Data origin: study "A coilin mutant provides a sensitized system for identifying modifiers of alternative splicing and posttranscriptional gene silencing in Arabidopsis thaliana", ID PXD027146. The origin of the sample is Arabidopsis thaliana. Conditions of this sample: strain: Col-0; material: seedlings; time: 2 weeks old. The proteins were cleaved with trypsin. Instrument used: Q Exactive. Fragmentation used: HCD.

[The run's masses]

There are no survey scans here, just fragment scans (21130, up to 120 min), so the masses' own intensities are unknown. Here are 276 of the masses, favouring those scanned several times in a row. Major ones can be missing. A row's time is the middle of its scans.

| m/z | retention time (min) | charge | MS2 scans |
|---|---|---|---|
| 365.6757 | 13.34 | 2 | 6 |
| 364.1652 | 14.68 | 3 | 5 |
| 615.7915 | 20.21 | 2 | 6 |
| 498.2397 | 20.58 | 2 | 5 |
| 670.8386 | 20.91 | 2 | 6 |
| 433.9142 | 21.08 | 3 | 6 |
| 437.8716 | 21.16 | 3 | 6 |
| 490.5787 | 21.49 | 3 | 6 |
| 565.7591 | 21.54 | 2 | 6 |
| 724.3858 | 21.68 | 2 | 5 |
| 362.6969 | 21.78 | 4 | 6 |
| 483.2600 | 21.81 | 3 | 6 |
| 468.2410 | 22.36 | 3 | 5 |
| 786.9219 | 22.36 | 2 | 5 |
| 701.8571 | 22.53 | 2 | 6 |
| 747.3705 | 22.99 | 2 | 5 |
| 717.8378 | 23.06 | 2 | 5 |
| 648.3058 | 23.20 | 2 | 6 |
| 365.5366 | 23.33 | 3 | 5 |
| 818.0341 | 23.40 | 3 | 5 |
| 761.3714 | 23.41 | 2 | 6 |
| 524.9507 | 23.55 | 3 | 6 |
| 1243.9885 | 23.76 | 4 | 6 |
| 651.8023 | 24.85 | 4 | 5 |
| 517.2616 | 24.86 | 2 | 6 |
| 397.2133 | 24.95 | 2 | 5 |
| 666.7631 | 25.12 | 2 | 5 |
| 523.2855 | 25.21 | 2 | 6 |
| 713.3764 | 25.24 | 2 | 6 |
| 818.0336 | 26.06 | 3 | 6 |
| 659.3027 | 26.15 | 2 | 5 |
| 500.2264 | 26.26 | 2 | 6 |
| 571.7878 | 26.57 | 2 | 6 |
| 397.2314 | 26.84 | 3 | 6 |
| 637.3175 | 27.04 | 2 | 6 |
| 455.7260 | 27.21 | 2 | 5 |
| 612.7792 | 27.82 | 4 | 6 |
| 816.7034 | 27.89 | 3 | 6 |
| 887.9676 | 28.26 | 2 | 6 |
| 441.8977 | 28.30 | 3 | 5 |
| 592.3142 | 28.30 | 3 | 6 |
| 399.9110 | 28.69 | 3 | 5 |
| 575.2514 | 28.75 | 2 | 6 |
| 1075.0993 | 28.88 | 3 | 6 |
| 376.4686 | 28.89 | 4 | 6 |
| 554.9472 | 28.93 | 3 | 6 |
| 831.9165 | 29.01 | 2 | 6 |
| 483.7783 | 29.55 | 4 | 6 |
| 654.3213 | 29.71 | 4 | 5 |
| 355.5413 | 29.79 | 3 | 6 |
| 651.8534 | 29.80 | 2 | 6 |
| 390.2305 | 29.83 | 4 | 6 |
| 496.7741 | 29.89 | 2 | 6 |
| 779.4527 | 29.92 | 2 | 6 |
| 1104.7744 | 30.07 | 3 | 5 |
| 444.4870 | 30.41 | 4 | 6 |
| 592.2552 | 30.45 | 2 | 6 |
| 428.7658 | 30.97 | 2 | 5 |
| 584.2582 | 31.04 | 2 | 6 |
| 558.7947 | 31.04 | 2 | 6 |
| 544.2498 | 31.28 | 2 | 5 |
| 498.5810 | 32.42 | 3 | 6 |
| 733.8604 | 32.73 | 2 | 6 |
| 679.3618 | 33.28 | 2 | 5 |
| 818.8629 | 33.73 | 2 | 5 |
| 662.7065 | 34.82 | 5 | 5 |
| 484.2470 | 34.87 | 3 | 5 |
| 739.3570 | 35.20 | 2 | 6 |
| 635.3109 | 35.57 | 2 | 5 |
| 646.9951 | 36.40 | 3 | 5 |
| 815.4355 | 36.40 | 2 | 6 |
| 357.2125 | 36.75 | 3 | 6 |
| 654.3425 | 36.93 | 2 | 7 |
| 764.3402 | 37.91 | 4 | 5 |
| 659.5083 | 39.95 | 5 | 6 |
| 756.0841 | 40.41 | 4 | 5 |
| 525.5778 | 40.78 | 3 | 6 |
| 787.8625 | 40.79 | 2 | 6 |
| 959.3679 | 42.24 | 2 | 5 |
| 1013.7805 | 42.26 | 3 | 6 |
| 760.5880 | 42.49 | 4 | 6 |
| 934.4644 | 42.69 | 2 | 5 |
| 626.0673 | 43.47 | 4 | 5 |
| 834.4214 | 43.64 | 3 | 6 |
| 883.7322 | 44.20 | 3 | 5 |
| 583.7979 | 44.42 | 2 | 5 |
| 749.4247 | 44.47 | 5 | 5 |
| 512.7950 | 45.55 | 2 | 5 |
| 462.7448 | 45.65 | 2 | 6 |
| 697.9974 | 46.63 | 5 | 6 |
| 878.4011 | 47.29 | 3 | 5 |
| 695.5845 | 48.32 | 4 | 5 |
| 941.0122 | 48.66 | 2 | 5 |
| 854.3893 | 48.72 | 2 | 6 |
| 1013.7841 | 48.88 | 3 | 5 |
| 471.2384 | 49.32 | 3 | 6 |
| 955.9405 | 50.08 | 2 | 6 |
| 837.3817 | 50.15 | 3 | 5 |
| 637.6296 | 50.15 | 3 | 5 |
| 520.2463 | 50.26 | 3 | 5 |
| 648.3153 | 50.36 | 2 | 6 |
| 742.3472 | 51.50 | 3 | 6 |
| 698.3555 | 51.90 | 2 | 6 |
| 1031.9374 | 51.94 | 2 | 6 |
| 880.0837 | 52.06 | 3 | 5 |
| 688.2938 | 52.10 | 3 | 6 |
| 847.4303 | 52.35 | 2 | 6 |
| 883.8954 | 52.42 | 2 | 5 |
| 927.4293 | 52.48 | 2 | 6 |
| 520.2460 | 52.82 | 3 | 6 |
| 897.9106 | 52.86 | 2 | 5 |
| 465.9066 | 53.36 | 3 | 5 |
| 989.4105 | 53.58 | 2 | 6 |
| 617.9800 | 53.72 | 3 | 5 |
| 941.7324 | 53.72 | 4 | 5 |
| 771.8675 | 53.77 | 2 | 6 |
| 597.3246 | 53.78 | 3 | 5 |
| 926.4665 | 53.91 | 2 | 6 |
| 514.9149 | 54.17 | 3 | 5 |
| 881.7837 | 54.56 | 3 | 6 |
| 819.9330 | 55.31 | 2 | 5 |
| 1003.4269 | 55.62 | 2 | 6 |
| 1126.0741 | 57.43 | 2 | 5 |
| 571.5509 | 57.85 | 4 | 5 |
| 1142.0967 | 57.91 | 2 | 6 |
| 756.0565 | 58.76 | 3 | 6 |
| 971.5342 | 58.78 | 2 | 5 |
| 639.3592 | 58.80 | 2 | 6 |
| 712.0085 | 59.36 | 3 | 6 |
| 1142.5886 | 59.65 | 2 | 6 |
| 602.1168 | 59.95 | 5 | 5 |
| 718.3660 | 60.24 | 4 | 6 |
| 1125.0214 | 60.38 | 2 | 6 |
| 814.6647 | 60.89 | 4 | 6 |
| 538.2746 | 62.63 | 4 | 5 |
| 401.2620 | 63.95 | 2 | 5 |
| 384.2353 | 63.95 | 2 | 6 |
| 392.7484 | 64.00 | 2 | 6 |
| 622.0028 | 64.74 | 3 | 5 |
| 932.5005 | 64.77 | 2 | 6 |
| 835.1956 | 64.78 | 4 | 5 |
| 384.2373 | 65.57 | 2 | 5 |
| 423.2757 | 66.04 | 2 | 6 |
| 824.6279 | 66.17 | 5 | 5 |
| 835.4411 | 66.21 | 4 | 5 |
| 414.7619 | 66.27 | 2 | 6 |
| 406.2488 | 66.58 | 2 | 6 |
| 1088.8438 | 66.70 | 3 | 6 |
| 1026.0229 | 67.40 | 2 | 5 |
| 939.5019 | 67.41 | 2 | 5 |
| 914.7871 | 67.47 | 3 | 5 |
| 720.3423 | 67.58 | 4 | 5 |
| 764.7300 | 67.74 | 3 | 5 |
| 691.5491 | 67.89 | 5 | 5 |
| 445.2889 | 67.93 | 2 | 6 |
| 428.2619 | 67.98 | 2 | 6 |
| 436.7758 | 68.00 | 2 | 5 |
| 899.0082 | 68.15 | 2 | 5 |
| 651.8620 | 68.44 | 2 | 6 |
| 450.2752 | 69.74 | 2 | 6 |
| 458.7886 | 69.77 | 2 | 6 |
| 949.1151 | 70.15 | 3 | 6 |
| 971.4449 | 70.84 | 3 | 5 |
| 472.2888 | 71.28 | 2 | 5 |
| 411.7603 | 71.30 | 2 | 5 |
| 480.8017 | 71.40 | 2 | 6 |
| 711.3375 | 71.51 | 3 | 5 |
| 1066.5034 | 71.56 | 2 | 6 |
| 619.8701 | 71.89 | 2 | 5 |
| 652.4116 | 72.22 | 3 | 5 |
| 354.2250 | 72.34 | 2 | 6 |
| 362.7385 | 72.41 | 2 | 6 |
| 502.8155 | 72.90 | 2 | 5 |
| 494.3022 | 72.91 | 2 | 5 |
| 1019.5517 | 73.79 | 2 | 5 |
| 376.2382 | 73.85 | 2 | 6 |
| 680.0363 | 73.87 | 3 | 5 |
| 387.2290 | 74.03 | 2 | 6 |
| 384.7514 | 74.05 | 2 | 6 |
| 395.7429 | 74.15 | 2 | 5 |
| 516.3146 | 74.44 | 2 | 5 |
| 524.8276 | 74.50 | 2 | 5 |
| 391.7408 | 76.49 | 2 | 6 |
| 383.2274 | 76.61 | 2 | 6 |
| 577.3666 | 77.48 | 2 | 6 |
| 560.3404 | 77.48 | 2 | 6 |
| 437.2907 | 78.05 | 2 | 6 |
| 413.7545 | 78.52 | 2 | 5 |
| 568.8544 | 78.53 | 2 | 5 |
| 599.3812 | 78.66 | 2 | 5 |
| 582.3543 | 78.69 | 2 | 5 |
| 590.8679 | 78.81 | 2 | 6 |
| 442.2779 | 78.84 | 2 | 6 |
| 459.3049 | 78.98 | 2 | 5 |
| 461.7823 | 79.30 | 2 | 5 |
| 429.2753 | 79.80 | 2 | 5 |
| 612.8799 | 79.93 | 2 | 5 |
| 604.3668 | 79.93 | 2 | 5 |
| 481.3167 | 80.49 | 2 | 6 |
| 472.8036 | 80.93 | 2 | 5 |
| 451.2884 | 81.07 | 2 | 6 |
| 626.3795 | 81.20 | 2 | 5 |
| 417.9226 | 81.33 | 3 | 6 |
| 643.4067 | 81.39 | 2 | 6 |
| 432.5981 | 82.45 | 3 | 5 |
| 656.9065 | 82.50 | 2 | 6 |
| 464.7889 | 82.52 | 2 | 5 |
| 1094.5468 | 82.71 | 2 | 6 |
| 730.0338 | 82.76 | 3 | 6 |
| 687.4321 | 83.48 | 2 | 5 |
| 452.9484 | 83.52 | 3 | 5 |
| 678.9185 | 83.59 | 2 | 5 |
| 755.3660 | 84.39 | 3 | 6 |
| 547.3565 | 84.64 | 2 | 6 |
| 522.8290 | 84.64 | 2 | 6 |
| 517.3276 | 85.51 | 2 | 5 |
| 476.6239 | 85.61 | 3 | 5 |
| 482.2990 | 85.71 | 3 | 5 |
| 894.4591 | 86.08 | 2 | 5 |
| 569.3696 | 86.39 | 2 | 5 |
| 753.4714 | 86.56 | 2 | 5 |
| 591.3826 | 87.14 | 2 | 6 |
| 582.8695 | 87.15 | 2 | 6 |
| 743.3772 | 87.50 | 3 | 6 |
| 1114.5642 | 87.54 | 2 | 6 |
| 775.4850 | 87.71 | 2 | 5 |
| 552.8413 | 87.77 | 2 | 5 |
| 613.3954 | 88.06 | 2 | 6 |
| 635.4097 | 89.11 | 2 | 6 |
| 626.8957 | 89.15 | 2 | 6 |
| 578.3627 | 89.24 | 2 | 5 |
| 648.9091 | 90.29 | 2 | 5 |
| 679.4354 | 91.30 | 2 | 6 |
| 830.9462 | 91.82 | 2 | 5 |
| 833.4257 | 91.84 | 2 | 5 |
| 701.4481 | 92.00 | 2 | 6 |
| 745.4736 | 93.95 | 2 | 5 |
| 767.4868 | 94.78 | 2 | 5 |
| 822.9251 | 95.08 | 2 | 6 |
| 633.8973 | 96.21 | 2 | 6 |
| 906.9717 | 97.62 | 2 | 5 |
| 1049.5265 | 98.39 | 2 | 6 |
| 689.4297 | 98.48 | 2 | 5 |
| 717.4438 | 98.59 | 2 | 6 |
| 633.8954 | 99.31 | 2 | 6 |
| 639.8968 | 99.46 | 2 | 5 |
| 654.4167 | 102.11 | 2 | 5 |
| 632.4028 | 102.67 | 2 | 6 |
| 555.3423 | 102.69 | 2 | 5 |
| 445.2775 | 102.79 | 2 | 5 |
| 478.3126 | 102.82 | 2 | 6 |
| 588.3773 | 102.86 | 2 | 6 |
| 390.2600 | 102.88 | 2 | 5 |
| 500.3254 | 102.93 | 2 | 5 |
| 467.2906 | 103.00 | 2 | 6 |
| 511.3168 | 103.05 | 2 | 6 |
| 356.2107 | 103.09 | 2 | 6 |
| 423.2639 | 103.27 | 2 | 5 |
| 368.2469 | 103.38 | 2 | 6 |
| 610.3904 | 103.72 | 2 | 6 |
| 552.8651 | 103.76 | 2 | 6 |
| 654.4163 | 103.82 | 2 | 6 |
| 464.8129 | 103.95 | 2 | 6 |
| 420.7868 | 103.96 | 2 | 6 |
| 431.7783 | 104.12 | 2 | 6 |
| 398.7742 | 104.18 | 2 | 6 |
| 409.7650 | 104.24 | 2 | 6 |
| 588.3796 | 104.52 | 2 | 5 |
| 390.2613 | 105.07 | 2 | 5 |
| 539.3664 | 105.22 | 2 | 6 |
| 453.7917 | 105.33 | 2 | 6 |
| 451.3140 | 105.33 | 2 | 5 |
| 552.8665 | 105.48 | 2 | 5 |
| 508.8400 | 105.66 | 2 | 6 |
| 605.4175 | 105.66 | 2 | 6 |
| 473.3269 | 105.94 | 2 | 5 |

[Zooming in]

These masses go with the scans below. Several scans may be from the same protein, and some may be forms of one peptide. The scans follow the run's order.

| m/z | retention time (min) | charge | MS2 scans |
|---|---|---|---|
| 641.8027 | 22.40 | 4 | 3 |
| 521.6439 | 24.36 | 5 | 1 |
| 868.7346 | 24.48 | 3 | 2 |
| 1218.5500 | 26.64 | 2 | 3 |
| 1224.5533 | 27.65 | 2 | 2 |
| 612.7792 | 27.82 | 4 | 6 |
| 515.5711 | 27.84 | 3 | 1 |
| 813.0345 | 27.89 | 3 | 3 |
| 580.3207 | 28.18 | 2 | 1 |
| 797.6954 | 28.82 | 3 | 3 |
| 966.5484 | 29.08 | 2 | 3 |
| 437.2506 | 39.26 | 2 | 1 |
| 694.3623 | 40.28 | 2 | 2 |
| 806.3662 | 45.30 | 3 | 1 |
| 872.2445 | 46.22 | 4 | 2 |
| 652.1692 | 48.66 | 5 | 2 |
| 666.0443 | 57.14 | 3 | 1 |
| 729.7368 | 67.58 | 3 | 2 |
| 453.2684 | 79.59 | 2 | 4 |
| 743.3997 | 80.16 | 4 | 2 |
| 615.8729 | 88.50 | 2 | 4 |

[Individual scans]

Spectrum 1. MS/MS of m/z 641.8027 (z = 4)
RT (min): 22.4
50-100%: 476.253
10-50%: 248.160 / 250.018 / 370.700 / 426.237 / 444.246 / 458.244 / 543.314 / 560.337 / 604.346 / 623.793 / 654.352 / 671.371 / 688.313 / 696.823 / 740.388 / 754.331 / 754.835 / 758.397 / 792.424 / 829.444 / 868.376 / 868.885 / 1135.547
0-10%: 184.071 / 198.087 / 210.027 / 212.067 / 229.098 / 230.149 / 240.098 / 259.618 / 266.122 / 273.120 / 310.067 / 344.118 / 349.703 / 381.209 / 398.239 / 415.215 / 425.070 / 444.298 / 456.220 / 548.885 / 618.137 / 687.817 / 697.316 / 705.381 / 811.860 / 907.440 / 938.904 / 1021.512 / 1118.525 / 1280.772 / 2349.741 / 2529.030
Assignment: KSLDVQSANNDEQNNDSTKPMTK [near certain, 99%]
From: Coilin (COIL, Q8RWK8)
Marked peaks: 248.160 [y2] | 476.253 [y4] | 604.346 [y5] | 792.424 [y7] | 907.440 [y8] | 1021.512 [y9] | 1135.547 [y10] | 696.823 [y12^2] | 754.331 [y13^2] | 868.376 [y15^2] | 444.246 [b4] | 543.314 [b5] | 671.371 [b6] | 758.397 [b7] | 829.444 [b8] | 230.149 [y2-18] | 458.244 [y4-18] | 1118.525 [y10-17] | 623.793 [y11-17^2] | 687.817 [y12-18^2] | 688.313 [y12-17^2] | 938.904 [y17-17^2] | 426.237 [b4-18] | 654.352 [b6-17] | 740.388 [b7-18] | 370.700 [b7-18^2] | 229.098 [internal PM] | 273.120 [internal SAN] | 344.118 [internal NND] | 415.215 [internal SLDV] | 754.835 [y13^2+i] | 868.885 [y15^2+i]

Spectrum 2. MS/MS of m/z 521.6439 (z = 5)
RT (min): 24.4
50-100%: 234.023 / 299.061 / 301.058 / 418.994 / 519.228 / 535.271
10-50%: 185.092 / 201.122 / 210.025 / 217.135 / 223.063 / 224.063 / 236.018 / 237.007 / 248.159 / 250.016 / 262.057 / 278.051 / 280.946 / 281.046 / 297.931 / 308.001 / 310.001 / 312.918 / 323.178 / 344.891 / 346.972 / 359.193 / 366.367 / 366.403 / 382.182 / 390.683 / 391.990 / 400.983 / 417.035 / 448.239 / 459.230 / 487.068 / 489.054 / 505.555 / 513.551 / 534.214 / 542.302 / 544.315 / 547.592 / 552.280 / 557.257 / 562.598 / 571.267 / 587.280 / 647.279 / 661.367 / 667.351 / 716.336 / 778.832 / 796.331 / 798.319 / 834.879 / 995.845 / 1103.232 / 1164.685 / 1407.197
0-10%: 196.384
Assignment: RSSQQEESKEHNDLC(+57.02)QLSAETK [very likely, 90%]
From: Coilin (COIL, Q8RWK8)
Marked peaks: 248.159 [y2] | 448.239 [y4] | 535.271 [y5] | 459.230 [b4] | 716.336 [b6] | 519.228 [b13^3] | 834.879 [b14^2] | 359.193 [y3-18]

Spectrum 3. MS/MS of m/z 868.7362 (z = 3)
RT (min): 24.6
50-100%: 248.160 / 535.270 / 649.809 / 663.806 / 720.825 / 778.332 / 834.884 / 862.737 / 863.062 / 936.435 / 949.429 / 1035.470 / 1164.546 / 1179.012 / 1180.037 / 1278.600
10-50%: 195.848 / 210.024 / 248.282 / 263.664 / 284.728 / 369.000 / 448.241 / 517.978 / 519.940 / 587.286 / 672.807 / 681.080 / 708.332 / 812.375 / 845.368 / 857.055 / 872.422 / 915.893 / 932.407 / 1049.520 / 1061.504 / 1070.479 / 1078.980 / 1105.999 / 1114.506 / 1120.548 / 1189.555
The same neutral mass as scan 2, in a different charge state and at about the same time. The peaks in common include that scan's b14^2, y2, y4 and y5.
Assignment: RSSQQEESKEHNDLC(+57.02)QLSAETK [near certain, 99%]
From: Coilin (COIL, Q8RWK8)
Marked peaks: 248.160 [y2] | 448.241 [y4] | 535.270 [y5] | 936.435 [y8] | 1049.520 [y9] | 1164.546 [y10] | 1278.600 [y11] | 708.332 [y12^2] | 587.286 [b5] | 845.368 [b7] | 932.407 [b8] | 1189.555 [b10] | 663.806 [b11^2] | 720.825 [b12^2] | 778.332 [b13^2] | 834.884 [b14^2] | 1035.470 [b17^2] | 1078.980 [b18^2] | 1114.506 [b19^2] | 1179.012 [b20^2] | 1070.479 [b18-17^2] | 1105.999 [b19-17^2] | 862.737 [prec-18^3] | 863.062 [prec-17^3]

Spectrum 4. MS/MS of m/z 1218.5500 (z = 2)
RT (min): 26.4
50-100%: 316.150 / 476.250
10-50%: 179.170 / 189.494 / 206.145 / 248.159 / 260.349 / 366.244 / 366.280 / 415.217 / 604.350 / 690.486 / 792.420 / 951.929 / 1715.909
Against scan 1, this peptide measures about 128.10 Da lighter. Shared peaks include scan 1's y2, y4, y5 and y7. Shifted by that mass: scan 1's b4 to 316.150 (b3 here), b5 to 415.217 (b4 here).
Assignment: SLDVQSANNDEQNNDSTKPMTK [very likely, 90%]
From: Coilin (COIL, Q8RWK8)
Marked peaks: 248.159 [y2] | 476.250 [y4] | 604.350 [y5] | 792.420 [y7] | 316.150 [b3] | 415.217 [b4]

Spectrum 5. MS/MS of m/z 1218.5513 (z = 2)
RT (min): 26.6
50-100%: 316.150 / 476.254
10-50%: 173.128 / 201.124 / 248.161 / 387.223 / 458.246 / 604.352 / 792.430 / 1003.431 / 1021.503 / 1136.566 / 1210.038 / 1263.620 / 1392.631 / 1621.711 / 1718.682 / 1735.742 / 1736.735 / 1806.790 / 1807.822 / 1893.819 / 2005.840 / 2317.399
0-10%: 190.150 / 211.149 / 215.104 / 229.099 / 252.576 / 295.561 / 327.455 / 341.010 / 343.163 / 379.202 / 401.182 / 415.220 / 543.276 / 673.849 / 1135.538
The same precursor as scan 4 and at about the same time. Recurring here: scan 4's b3, b4, y2, y4, y5 and y7.
Assignment: SLDVQSANNDEQNNDSTKPMTK [near certain, 99%]
From: Coilin (COIL, Q8RWK8)
Marked peaks: 248.161 [y2] | 379.202 [y3] | 476.254 [y4] | 604.352 [y5] | 792.430 [y7] | 1021.503 [y9] | 1135.538 [y10] | 1263.620 [y11] | 1392.631 [y12] | 1621.711 [y14] | 1735.742 [y15] | 1806.790 [y16] | 1893.819 [y17] | 201.124 [b2] | 316.150 [b3] | 415.220 [b4] | 543.276 [b5] | 458.246 [y4-18] | 173.128 [a2] | 387.223 [a4] | 1210.038 [prec-17^2] | 215.104 [internal DV] | 229.099 [internal PM] | 343.163 [internal DVQ] | 1736.735 [y15+i]

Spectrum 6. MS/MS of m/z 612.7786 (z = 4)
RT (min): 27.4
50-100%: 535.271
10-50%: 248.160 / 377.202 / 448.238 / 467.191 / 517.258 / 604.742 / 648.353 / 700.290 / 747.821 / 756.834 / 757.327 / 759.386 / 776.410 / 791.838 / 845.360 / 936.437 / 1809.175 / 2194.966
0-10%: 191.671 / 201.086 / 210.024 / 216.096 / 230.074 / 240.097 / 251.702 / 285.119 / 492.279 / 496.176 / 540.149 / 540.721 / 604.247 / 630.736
Against scan 2, the neutral mass is about 156.10 Da lighter. The peaks in common include scan 2's y2, y4 and y5. Moved by the same mass, divided by the ion's charge: that scan's b13^3 to 467.191 (b12^3 here), b14^2 to 756.834 (b13^2 here).
Assignment: SSQQEESKEHNDLC(+57.02)QLSAETK [very likely, 90%]
From: Coilin (COIL, Q8RWK8)
Marked peaks: 248.160 [y2] | 377.202 [y3] | 448.238 [y4] | 535.271 [y5] | 648.353 [y6] | 776.410 [y7] | 936.437 [y8] | 700.290 [b12^2] | 467.191 [b12^3] | 756.834 [b13^2] | 517.258 [y5-18] | 759.386 [y7-17] | 285.119 [b3-18] | 747.821 [b13-18^2] | 201.086 [internal AE] | 216.096 [internal SQ] | 230.074 [internal ND] | 496.176 [internal EHND]

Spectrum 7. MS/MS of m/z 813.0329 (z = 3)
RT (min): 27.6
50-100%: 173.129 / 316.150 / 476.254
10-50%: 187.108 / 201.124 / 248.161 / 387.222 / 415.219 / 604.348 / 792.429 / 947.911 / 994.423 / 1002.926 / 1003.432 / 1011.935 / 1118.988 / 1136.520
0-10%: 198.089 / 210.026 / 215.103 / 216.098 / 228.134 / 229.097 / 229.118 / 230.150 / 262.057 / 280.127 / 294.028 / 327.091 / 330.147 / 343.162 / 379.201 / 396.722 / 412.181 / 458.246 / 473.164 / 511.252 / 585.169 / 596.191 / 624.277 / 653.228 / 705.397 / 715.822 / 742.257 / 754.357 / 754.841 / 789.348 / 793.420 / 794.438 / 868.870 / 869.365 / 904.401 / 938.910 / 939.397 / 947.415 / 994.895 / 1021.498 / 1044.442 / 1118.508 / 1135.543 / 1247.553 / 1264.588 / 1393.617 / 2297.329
Against scan 5, this peptide measures about 0.99 Da heavier. The peaks in common include scan 5's b3, b4, y2, y3, y4, y5, y7 and y9. Shifted by that mass: scan 5's y10 to 1136.520, y11 to 1264.588, y12 to 1393.617.
Assignment: SLDVQSANNDEQN(+0.98)NDSTKPMTK [likely, 75%]; else SLDVQSANNDEQ(+0.98)NNDSTKPMTK [long shot, 20%]
Too few site-determining ions to place the modification firmly.
From: Coilin (COIL, Q8RWK8)
Marked peaks, assuming the first: 248.161 [y2] | 379.201 [y3] | 476.254 [y4] | 604.348 [y5] | 705.397 [y6] | 792.429 [y7] | 396.722 [y7^2] | 1021.498 [y9] | 511.252 [y9^2] | 1136.520 [y10] | 1264.588 [y11] | 1393.617 [y12] | 754.841 [y13^2] | 868.870 [y15^2] | 904.401 [y16^2] | 947.911 [y17^2] | 1011.935 [y18^2] | 1118.988 [y20^2] | 201.124 [b2] | 316.150 [b3] | 415.219 [b4] | 230.150 [y2-18] | 458.246 [y4-18] | 1118.508 [y10-18] | 1247.553 [y11-17] | 624.277 [y11-17^2] | 938.910 [y17-18^2] | 939.397 [y17-17^2] | 1002.926 [y18-18^2] | 1003.432 [y18-17^2] | 173.129 [a2] | 387.222 [a4] | 187.108 [internal DV-28] | 198.089 [internal QS-18] | 215.103 [internal DV] | 216.098 [internal QS] | 228.134 [internal VQ] | 229.118 [internal LD] | 330.147 [internal PMT] | 343.162 [internal DVQ] | 473.164 [internal NNDE] | 869.365 [y15^2+i]

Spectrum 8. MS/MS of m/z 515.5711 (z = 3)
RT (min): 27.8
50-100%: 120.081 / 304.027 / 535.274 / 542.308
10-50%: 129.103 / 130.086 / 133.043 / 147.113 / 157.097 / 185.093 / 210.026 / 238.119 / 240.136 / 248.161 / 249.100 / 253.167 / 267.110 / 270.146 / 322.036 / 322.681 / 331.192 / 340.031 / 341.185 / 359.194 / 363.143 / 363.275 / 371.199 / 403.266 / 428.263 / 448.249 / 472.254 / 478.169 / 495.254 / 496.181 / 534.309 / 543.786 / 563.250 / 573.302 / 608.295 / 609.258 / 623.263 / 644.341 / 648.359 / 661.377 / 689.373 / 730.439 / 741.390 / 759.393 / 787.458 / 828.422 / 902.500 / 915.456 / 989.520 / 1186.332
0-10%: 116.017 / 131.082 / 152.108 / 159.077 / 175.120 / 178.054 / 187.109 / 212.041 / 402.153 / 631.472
Against scan 6, this peptide measures about 903.39 Da lighter. The peaks in common include scan 6's y2, y5 and y6.
Assignment: EHNDLC(+57.02)QLSAETK [near certain, 99%]
From: Coilin (COIL, Q8RWK8)
Marked peaks: 147.113 [y1] | 248.161 [y2] | 535.274 [y5] | 648.359 [y6] | 267.110 [b2] | 496.181 [b4] | 609.258 [b5] | 129.103 [y1-18] | 130.086 [y1-17] | 359.194 [y3-18] | 759.393 [y7-17] | 249.100 [b2-18] | 363.143 [b3-18] | 478.169 [b4-18] | 133.043 [immonium C(cam)]

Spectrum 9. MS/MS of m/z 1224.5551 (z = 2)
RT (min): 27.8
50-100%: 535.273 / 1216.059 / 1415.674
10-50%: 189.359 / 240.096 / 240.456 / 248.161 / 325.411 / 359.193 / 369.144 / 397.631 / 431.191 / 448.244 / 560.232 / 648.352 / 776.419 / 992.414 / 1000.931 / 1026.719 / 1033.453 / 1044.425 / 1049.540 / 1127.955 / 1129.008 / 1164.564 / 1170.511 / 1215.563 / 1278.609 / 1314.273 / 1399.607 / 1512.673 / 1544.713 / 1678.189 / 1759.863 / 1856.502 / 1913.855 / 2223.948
Same neutral mass as scan 6, in a different charge state and at about the same time. The peaks in common include that scan's y2, y4, y5, y6 and y7.
Assignment: SSQQEESKEHNDLC(+57.02)QLSAETK [near certain, 99%]
From: Coilin (COIL, Q8RWK8)
Marked peaks: 248.161 [y2] | 448.244 [y4] | 535.273 [y5] | 648.352 [y6] | 776.419 [y7] | 1049.540 [y9] | 1164.564 [y10] | 1278.609 [y11] | 1415.674 [y12] | 1544.713 [y13] | 1759.863 [y15] | 431.191 [b4] | 560.232 [b5] | 1033.453 [b9] | 1170.511 [b10] | 1399.607 [b12] | 1512.673 [b13] | 1913.855 [b16] | 1000.931 [b17^2] | 359.193 [y3-18] | 1129.008 [y19-17^2] | 992.414 [b17-17^2] | 1215.563 [prec-18^2] | 1216.059 [prec-17^2]

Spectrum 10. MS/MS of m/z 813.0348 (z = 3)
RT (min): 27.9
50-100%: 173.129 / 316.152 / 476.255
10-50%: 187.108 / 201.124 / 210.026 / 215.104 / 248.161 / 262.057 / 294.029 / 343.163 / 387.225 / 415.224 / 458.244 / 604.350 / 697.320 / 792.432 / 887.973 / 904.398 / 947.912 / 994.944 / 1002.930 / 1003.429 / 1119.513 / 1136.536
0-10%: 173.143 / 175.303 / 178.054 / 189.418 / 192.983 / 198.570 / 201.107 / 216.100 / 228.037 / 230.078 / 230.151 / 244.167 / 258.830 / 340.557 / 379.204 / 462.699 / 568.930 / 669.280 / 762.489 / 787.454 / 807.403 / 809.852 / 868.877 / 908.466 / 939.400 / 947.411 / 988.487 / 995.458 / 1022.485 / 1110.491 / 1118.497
Relative to scan 5, this peptide measures about 0.99 Da heavier. The peaks in common include scan 5's b2, b3, b4, y2, y3, y4, y5 and y7. Moved by the same mass: scan 5's y9 to 1022.485, y10 to 1136.536.
Assignment: SLDVQSANNDEQNN(+0.98)DSTKPMTK [very likely, 90%]; else SLDVQSANNDEQN(+0.98)NDSTKPMTK [long shot, 5%]
Too few site-determining ions to place the modification firmly.
From: Coilin (COIL, Q8RWK8)
Marked peaks, assuming the first: 248.161 [y2] | 379.204 [y3] | 476.255 [y4] | 604.350 [y5] | 792.432 [y7] | 1022.485 [y9] | 1136.536 [y10] | 697.320 [y12^2] | 868.877 [y15^2] | 904.398 [y16^2] | 947.912 [y17^2] | 201.124 [b2] | 316.152 [b3] | 415.224 [b4] | 230.151 [y2-18] | 458.244 [y4-18] | 1119.513 [y10-17] | 939.400 [y17-17^2] | 1002.930 [y18-18^2] | 1003.429 [y18-17^2] | 173.129 [a2] | 387.225 [a4] | 187.108 [internal DV-28] | 215.104 [internal DV] | 216.100 [internal QS] | 230.078 [internal ND] | 343.163 [internal DVQ]

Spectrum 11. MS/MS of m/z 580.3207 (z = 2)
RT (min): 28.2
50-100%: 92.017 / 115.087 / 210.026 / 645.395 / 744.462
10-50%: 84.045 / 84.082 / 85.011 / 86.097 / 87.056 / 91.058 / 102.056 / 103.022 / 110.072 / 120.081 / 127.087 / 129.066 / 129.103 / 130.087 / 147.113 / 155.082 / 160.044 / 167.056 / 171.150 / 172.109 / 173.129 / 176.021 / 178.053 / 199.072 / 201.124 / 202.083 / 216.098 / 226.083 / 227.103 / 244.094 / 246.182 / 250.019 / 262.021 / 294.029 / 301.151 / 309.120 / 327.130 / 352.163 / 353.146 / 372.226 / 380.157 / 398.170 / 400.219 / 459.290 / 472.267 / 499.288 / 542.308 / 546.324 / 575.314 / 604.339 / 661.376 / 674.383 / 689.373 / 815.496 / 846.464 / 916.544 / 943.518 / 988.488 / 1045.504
Assignment: ENTAVVSNVVK [near certain, 99%]
From: Coilin (COIL, Q8RWK8)
Marked peaks: 147.113 [y1] | 246.182 [y2] | 459.290 [y4] | 546.324 [y5] | 645.395 [y6] | 744.462 [y7] | 815.496 [y8] | 916.544 [y9] | 244.094 [b2] | 129.103 [y1-18] | 130.087 [y1-17] | 226.083 [b2-18] | 327.130 [b3-18] | 398.170 [b4-18] | 102.056 [a1] | 216.098 [a2] | 301.151 [internal VSN] | 400.219 [internal VVSN] | 84.045 [immonium E-18] | 84.082 [immonium K-17] | 87.056 [immonium N]

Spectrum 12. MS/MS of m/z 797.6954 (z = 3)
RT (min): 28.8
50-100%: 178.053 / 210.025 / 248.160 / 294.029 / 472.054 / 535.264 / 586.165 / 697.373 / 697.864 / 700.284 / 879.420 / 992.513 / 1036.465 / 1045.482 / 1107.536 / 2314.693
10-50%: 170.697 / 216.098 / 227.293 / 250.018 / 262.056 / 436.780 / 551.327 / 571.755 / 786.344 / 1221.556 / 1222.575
Relative to scan 6, the neutral mass is about 57.02 Da lighter. Shared peaks include that scan's b12^2, y2 and y5. Shifted by that mass: scan 6's y8 to 879.420.
Assignment: SSQQEESKEHNDLCQLSAETK [very likely, 90%]
From: Coilin (COIL, Q8RWK8)
Marked peaks: 248.160 [y2] | 535.264 [y5] | 879.420 [y8] | 992.513 [y9] | 1107.536 [y10] | 1221.556 [y11] | 700.284 [b12^2] | 1036.465 [y18-17^2]

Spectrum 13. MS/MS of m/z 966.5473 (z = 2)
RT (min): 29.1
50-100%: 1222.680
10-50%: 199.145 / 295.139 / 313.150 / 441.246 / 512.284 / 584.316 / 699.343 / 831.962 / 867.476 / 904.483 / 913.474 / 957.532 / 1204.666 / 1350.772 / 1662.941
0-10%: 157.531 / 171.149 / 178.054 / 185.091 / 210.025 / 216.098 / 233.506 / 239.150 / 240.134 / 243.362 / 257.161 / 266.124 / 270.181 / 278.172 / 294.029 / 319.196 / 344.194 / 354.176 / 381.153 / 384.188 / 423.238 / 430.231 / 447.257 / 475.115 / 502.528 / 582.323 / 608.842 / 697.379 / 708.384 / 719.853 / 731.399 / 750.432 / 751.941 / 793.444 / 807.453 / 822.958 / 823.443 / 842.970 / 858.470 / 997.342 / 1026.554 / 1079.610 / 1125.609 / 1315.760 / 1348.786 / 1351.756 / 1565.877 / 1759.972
Assignment: VVAPSQKPVITIDHQATK [near certain, 99%]
From: Coilin (COIL, Q8RWK8)
Marked peaks: 319.196 [y3] | 447.257 [y4] | 584.316 [y5] | 699.343 [y6] | 913.474 [y8] | 1026.554 [y9] | 1125.609 [y10] | 1222.680 [y11] | 1350.772 [y12] | 1565.877 [y14] | 1662.941 [y15] | 831.962 [y15^2] | 867.476 [y16^2] | 199.145 [b2] | 270.181 [b3] | 582.323 [b6] | 1348.786 [b13] | 807.453 [b15^2] | 842.970 [b16^2] | 430.231 [y4-17] | 1204.666 [y11-18] | 731.399 [y13-17^2] | 822.958 [y15-18^2] | 823.443 [y15-17^2] | 858.470 [y16-18^2] | 171.149 [a2] | 957.532 [prec-18^2] | 185.091 [internal PS] | 216.098 [internal SQ] | 257.161 [internal QK] | 266.124 [internal HQ] | 295.139 [internal PSQ-18] | 313.150 [internal PSQ] | 344.194 [internal SQK] | 381.153 [internal DHQ] | 384.188 [internal APSQ] | 441.246 [internal PSQK]

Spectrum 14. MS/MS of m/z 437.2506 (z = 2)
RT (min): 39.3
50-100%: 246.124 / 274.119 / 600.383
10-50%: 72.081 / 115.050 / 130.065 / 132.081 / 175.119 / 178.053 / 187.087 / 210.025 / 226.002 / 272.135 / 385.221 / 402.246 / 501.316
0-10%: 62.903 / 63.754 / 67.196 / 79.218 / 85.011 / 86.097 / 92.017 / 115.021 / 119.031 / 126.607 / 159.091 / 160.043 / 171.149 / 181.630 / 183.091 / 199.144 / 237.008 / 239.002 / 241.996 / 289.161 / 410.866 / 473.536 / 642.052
Assignment: SWVVLNR [near certain, 99%]
From: Coilin (COIL, Q8RWK8)
Marked peaks: 175.119 [y1] | 289.161 [y2] | 402.246 [y3] | 501.316 [y4] | 600.383 [y5] | 274.119 [b2] | 272.135 [y2-17] | 385.221 [y3-17] | 246.124 [a2] | 171.149 [internal VV-28] | 199.144 [internal VV] | 72.081 [immonium V] | 86.097 [immonium L/I] | 159.091 [immonium W]

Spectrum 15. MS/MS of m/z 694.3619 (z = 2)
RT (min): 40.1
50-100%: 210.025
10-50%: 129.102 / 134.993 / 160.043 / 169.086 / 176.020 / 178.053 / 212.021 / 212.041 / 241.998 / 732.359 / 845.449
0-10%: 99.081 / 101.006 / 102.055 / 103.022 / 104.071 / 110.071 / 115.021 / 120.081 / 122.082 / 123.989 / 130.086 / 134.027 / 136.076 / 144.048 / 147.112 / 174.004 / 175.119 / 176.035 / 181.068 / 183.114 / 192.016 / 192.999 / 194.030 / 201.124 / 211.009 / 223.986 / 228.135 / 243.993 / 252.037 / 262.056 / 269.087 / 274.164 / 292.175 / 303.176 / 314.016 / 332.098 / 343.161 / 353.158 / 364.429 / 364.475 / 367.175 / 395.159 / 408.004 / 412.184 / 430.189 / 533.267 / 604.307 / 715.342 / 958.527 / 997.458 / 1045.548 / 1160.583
Assignment: VQDSQNRSRAAR [toss-up, 50%]
From: RING-CH-type domain-containing protein (C24_LOCUS21007, A0A5S9Y0X9), if the peptide is right
Marked peaks: 175.119 [y1] | 958.527 [y8] | 1045.548 [y9] | 1160.583 [y10] | 228.135 [b2] | 343.161 [b3] | 430.189 [b4] | 412.184 [b4-18]

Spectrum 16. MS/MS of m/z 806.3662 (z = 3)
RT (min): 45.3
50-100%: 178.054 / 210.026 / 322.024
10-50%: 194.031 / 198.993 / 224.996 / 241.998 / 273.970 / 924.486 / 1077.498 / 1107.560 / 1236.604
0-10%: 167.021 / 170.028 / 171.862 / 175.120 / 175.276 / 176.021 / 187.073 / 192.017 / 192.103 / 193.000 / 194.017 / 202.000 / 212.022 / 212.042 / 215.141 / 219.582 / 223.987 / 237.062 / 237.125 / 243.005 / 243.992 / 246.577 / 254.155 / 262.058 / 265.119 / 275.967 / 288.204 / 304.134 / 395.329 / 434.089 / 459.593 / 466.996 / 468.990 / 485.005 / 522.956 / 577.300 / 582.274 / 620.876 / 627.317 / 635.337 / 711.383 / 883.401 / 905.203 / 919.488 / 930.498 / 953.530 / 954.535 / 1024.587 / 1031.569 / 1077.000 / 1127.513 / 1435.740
Assignment: YTGEGESEEAKEGMFVK(+42.05)GYTY [long shot, 35%]
From: Fructose-bisphosphate aldolase 2, chloroplastic (FBA2, Q944G9) (or a close relative), if the peptide is right
Marked peaks: 919.488 [y7] | 1107.560 [y9] | 1236.604 [y10] | 1435.740 [y12] | 1077.000 [y19^2] | 1127.513 [y20^2] | 265.119 [b2] | 304.134 [b3-18] | 237.125 [a2] | 1077.498 [y19^2+i]

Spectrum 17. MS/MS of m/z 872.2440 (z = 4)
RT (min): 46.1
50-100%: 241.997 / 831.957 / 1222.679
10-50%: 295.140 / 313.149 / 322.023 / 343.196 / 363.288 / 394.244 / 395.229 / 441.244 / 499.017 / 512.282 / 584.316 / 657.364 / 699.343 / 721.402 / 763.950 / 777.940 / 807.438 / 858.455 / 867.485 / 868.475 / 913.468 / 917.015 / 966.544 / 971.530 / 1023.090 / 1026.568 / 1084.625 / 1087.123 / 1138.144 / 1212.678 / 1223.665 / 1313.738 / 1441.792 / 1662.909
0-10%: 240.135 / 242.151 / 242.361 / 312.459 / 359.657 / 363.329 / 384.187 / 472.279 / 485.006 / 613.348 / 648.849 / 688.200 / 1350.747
Against scan 13, this peptide measures about 1553.87 Da heavier. The peaks in common include scan 13's y6, y8, y9, y11, y12, y15, y15^2 and y16^2.
Assignment: TKLEKEELLQTQLVVAPSQKPVITIDHQATK [near certain, 99%]
From: Coilin (COIL, Q8RWK8)
Marked peaks: 584.316 [y5] | 699.343 [y6] | 913.468 [y8] | 1026.568 [y9] | 1222.679 [y11] | 1350.747 [y12] | 1662.909 [y15] | 831.957 [y15^2] | 867.485 [y16^2] | 917.015 [y17^2] | 966.544 [y18^2] | 1023.090 [y19^2] | 1087.123 [y20^2] | 472.279 [b4] | 858.455 [b7] | 971.530 [b8] | 1084.625 [b9] | 1212.678 [b10] | 1313.738 [b11] | 657.364 [b11^2] | 1441.792 [b12] | 721.402 [b12^2] | 777.940 [b13^2] | 648.849 [b11-17^2] | 242.151 [internal LQ] | 295.140 [internal PSQ-18] | 313.149 [internal PSQ] | 343.196 [internal LQT] | 384.187 [internal APSQ] | 441.244 [internal PSQK]

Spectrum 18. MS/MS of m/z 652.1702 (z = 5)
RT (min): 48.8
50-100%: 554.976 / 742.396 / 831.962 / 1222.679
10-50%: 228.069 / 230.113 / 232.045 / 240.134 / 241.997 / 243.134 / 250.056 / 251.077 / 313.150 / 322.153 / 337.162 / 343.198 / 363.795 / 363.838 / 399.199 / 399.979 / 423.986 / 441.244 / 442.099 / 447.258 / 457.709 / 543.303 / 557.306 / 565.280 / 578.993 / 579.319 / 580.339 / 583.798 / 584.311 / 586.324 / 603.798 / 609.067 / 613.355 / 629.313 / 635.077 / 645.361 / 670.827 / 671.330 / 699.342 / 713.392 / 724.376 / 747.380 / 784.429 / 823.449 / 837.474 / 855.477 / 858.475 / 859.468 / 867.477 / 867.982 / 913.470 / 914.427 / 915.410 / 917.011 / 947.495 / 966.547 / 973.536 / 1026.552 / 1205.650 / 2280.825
Relative to scan 17, this peptide measures about 229.13 Da lighter. Shared peaks include that scan's y6, y8, y9, y11, y15^2, y16^2, y17^2 and y18^2. Shifted by that mass: scan 17's b7 to 629.313 (b5 here), b8 to 742.396 (b6 here), b9 to 855.477 (b7 here).
Assignment: LEKEELLQTQLVVAPSQKPVITIDHQATK [near certain, 99%]
From: Coilin (COIL, Q8RWK8)
Marked peaks: 447.258 [y4] | 584.311 [y5] | 699.342 [y6] | 913.470 [y8] | 1026.552 [y9] | 1222.679 [y11] | 831.962 [y15^2] | 554.976 [y15^3] | 867.477 [y16^2] | 917.011 [y17^2] | 966.547 [y18^2] | 243.134 [b2] | 629.313 [b5] | 742.396 [b6] | 855.477 [b7] | 1205.650 [y11-17] | 823.449 [y15-17^2] | 858.475 [y16-18^2] | 724.376 [b6-18] | 837.474 [b7-18] | 230.113 [internal QT] | 313.150 [internal PSQ] | 337.162 [internal HQA] | 343.198 [internal LQT] | 441.244 [internal PSQK] | 867.982 [y16^2+i]

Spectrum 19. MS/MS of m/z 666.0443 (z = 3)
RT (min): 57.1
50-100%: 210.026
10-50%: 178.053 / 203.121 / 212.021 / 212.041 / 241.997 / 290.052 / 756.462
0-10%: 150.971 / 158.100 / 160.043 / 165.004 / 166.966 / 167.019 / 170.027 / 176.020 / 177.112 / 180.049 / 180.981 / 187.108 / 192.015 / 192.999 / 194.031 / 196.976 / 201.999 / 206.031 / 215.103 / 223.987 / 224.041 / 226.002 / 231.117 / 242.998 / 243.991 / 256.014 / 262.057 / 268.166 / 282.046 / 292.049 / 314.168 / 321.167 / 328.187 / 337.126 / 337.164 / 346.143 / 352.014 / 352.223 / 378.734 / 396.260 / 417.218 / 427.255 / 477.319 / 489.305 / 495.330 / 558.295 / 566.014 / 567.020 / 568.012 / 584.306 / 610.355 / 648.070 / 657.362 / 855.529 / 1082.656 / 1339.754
Assignment: MVDVLVEQNIVPGIKVDK [very likely, 90%]
From: Fructose-bisphosphate aldolase 2, chloroplastic (FBA2, Q944G9) (or a close relative)
Marked peaks: 489.305 [y4] | 756.462 [y7] | 378.734 [y7^2] | 855.529 [y8] | 1082.656 [y10] | 1339.754 [y12] | 231.117 [b2] | 346.143 [b3] | 558.295 [b5] | 657.362 [b6] | 203.121 [a2]

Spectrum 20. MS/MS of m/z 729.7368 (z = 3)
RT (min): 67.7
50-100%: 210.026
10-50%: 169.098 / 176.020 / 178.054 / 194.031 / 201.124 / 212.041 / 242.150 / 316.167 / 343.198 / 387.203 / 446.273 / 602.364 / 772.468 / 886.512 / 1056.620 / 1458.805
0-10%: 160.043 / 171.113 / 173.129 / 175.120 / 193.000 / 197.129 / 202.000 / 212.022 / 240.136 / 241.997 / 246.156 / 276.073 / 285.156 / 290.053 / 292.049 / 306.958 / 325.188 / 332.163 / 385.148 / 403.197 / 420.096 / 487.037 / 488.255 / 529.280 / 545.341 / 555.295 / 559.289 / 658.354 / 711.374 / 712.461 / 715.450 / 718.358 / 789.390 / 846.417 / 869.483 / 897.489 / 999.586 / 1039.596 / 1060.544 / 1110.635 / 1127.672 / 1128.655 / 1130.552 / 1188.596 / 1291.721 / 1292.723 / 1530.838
Assignment: AAVTPAFAPAYAGINGLGVSLAR [near certain, 99%]
From: Germin-like protein subfamily 3 member 3 (GER3, P94072)
Marked peaks: 175.120 [y1] | 246.156 [y2] | 446.273 [y4] | 545.341 [y5] | 602.364 [y6] | 715.450 [y7] | 772.468 [y8] | 886.512 [y9] | 999.586 [y10] | 1056.620 [y11] | 1127.672 [y12] | 1458.805 [y15] | 242.150 [b3] | 343.198 [b4] | 658.354 [b7] | 897.489 [b10] | 1060.544 [b11] | 1188.596 [b13] | 869.483 [y9-17] | 1039.596 [y11-17] | 1110.635 [y12-17] | 325.188 [b4-18] | 711.374 [b8-18] | 169.098 [internal PA] | 171.113 [internal AV] | 173.129 [internal VT-28] | 201.124 [internal VT] | 240.136 [internal APA] | 285.156 [internal GIN] | 316.167 [internal PAF] | 332.163 [internal PAY] | 387.203 [internal PAFA] | 403.197 [internal APAY] | 555.295 [internal PAFAPA]

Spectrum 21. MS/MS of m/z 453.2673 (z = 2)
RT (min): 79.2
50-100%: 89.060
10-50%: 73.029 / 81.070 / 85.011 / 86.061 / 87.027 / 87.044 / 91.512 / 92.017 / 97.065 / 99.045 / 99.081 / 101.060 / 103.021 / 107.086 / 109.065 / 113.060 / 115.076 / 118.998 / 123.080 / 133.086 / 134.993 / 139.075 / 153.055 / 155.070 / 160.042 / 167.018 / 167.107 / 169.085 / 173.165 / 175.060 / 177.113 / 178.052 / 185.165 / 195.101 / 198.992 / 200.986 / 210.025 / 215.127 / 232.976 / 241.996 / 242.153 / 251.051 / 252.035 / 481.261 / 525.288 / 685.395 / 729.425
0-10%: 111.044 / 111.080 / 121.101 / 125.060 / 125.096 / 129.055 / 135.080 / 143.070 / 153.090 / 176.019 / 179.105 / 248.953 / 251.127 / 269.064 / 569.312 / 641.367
Assignment: unidentified

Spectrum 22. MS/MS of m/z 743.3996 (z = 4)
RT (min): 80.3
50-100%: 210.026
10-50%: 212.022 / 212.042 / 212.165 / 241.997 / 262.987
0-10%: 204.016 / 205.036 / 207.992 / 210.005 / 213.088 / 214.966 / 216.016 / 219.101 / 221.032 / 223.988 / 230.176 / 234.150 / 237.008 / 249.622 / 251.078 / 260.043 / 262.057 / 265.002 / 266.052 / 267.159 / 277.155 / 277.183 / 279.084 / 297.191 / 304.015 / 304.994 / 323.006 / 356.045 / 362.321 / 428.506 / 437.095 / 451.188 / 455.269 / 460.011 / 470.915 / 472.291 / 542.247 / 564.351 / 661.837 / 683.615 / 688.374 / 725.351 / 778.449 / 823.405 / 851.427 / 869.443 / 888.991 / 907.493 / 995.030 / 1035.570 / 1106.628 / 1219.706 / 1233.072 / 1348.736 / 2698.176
Assignment: KFETLSYLPDLTDVELAKEVDYLLR [very likely, 90%]
From: Ribulose bisphosphate carboxylase small subunit 1B, chloroplastic (RBCS-1B, P10796)
Marked peaks: 564.351 [y4] | 778.449 [y6] | 907.493 [y7] | 1035.570 [y8] | 1106.628 [y9] | 1219.706 [y10] | 1348.736 [y11] | 888.991 [y15^2] | 995.030 [y17^2] | 869.443 [b7] | 688.374 [b6-18] | 851.427 [b7-18]

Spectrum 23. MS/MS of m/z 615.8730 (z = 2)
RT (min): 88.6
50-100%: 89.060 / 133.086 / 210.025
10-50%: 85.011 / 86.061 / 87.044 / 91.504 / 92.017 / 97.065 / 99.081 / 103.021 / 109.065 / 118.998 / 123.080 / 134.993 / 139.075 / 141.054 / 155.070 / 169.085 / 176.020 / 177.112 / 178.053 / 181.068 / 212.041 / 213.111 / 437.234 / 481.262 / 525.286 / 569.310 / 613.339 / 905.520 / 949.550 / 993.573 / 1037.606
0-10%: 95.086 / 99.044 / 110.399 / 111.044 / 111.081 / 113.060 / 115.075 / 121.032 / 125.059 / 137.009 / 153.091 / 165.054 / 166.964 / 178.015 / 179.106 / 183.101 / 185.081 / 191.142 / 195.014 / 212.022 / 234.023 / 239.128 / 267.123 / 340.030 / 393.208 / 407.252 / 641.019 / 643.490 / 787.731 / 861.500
Assignment: no peptide assigned

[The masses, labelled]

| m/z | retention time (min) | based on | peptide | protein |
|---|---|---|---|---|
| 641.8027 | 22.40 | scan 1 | KSLDVQSANNDEQNNDSTKPMTK | COIL |
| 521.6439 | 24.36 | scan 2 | RSSQQEESKEHNDLC(+57.02)QLSAETK | COIL |
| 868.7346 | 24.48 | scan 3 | RSSQQEESKEHNDLC(+57.02)QLSAETK | COIL |
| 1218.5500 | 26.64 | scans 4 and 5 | SLDVQSANNDEQNNDSTKPMTK | COIL |
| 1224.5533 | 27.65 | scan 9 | SSQQEESKEHNDLC(+57.02)QLSAETK | COIL |
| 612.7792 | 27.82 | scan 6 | SSQQEESKEHNDLC(+57.02)QLSAETK | COIL |
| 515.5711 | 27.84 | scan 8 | EHNDLC(+57.02)QLSAETK | COIL |
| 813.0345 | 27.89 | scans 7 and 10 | SLDVQSANNDEQNN(+0.98)DSTKPMTK (site uncertain) | COIL |
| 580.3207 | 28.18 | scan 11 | ENTAVVSNVVK | COIL |
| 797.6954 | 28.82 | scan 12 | SSQQEESKEHNDLCQLSAETK | COIL |
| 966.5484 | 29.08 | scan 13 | VVAPSQKPVITIDHQATK | COIL |
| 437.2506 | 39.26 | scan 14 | SWVVLNR | COIL |
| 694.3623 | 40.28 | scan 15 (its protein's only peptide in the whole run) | VQDSQNRSRAAR (uncertain) | RING-CH-type domain-containing protein (A0A5S9Y0X9), if the peptide is right (rests on one peptide) |
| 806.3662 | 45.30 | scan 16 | YTGEGESEEAKEGMFVK(+42.05)GYTY (only a guess) | FBA2 (or a close relative), if the peptide is right |
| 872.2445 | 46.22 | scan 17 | TKLEKEELLQTQLVVAPSQKPVITIDHQATK | COIL |
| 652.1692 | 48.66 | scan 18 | LEKEELLQTQLVVAPSQKPVITIDHQATK | COIL |
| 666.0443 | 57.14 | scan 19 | MVDVLVEQNIVPGIKVDK | FBA2 (or a close relative) |
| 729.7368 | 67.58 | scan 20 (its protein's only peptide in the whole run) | AAVTPAFAPAYAGINGLGVSLAR | GER3 (rests on one peptide) |
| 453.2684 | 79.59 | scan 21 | likely an ethoxylated polymer, in a series 44.026 Da apart in neutral mass | - |
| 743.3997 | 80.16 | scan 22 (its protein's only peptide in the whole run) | KFETLSYLPDLTDVELAKEVDYLLR | RBCS-1B (rests on one peptide) |
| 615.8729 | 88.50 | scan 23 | not assigned | - |

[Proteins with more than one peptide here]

- Scans 1, 2, 3, 4, 5, 6, 7, 8, 9, 10, 11, 12, 13, 14, 17 and 18: 10 peptides of Coilin (COIL, Q8RWK8). These scans cover residues 30-36, 192-202, 208-230, 233-254 and 275-305 of its 608 residues.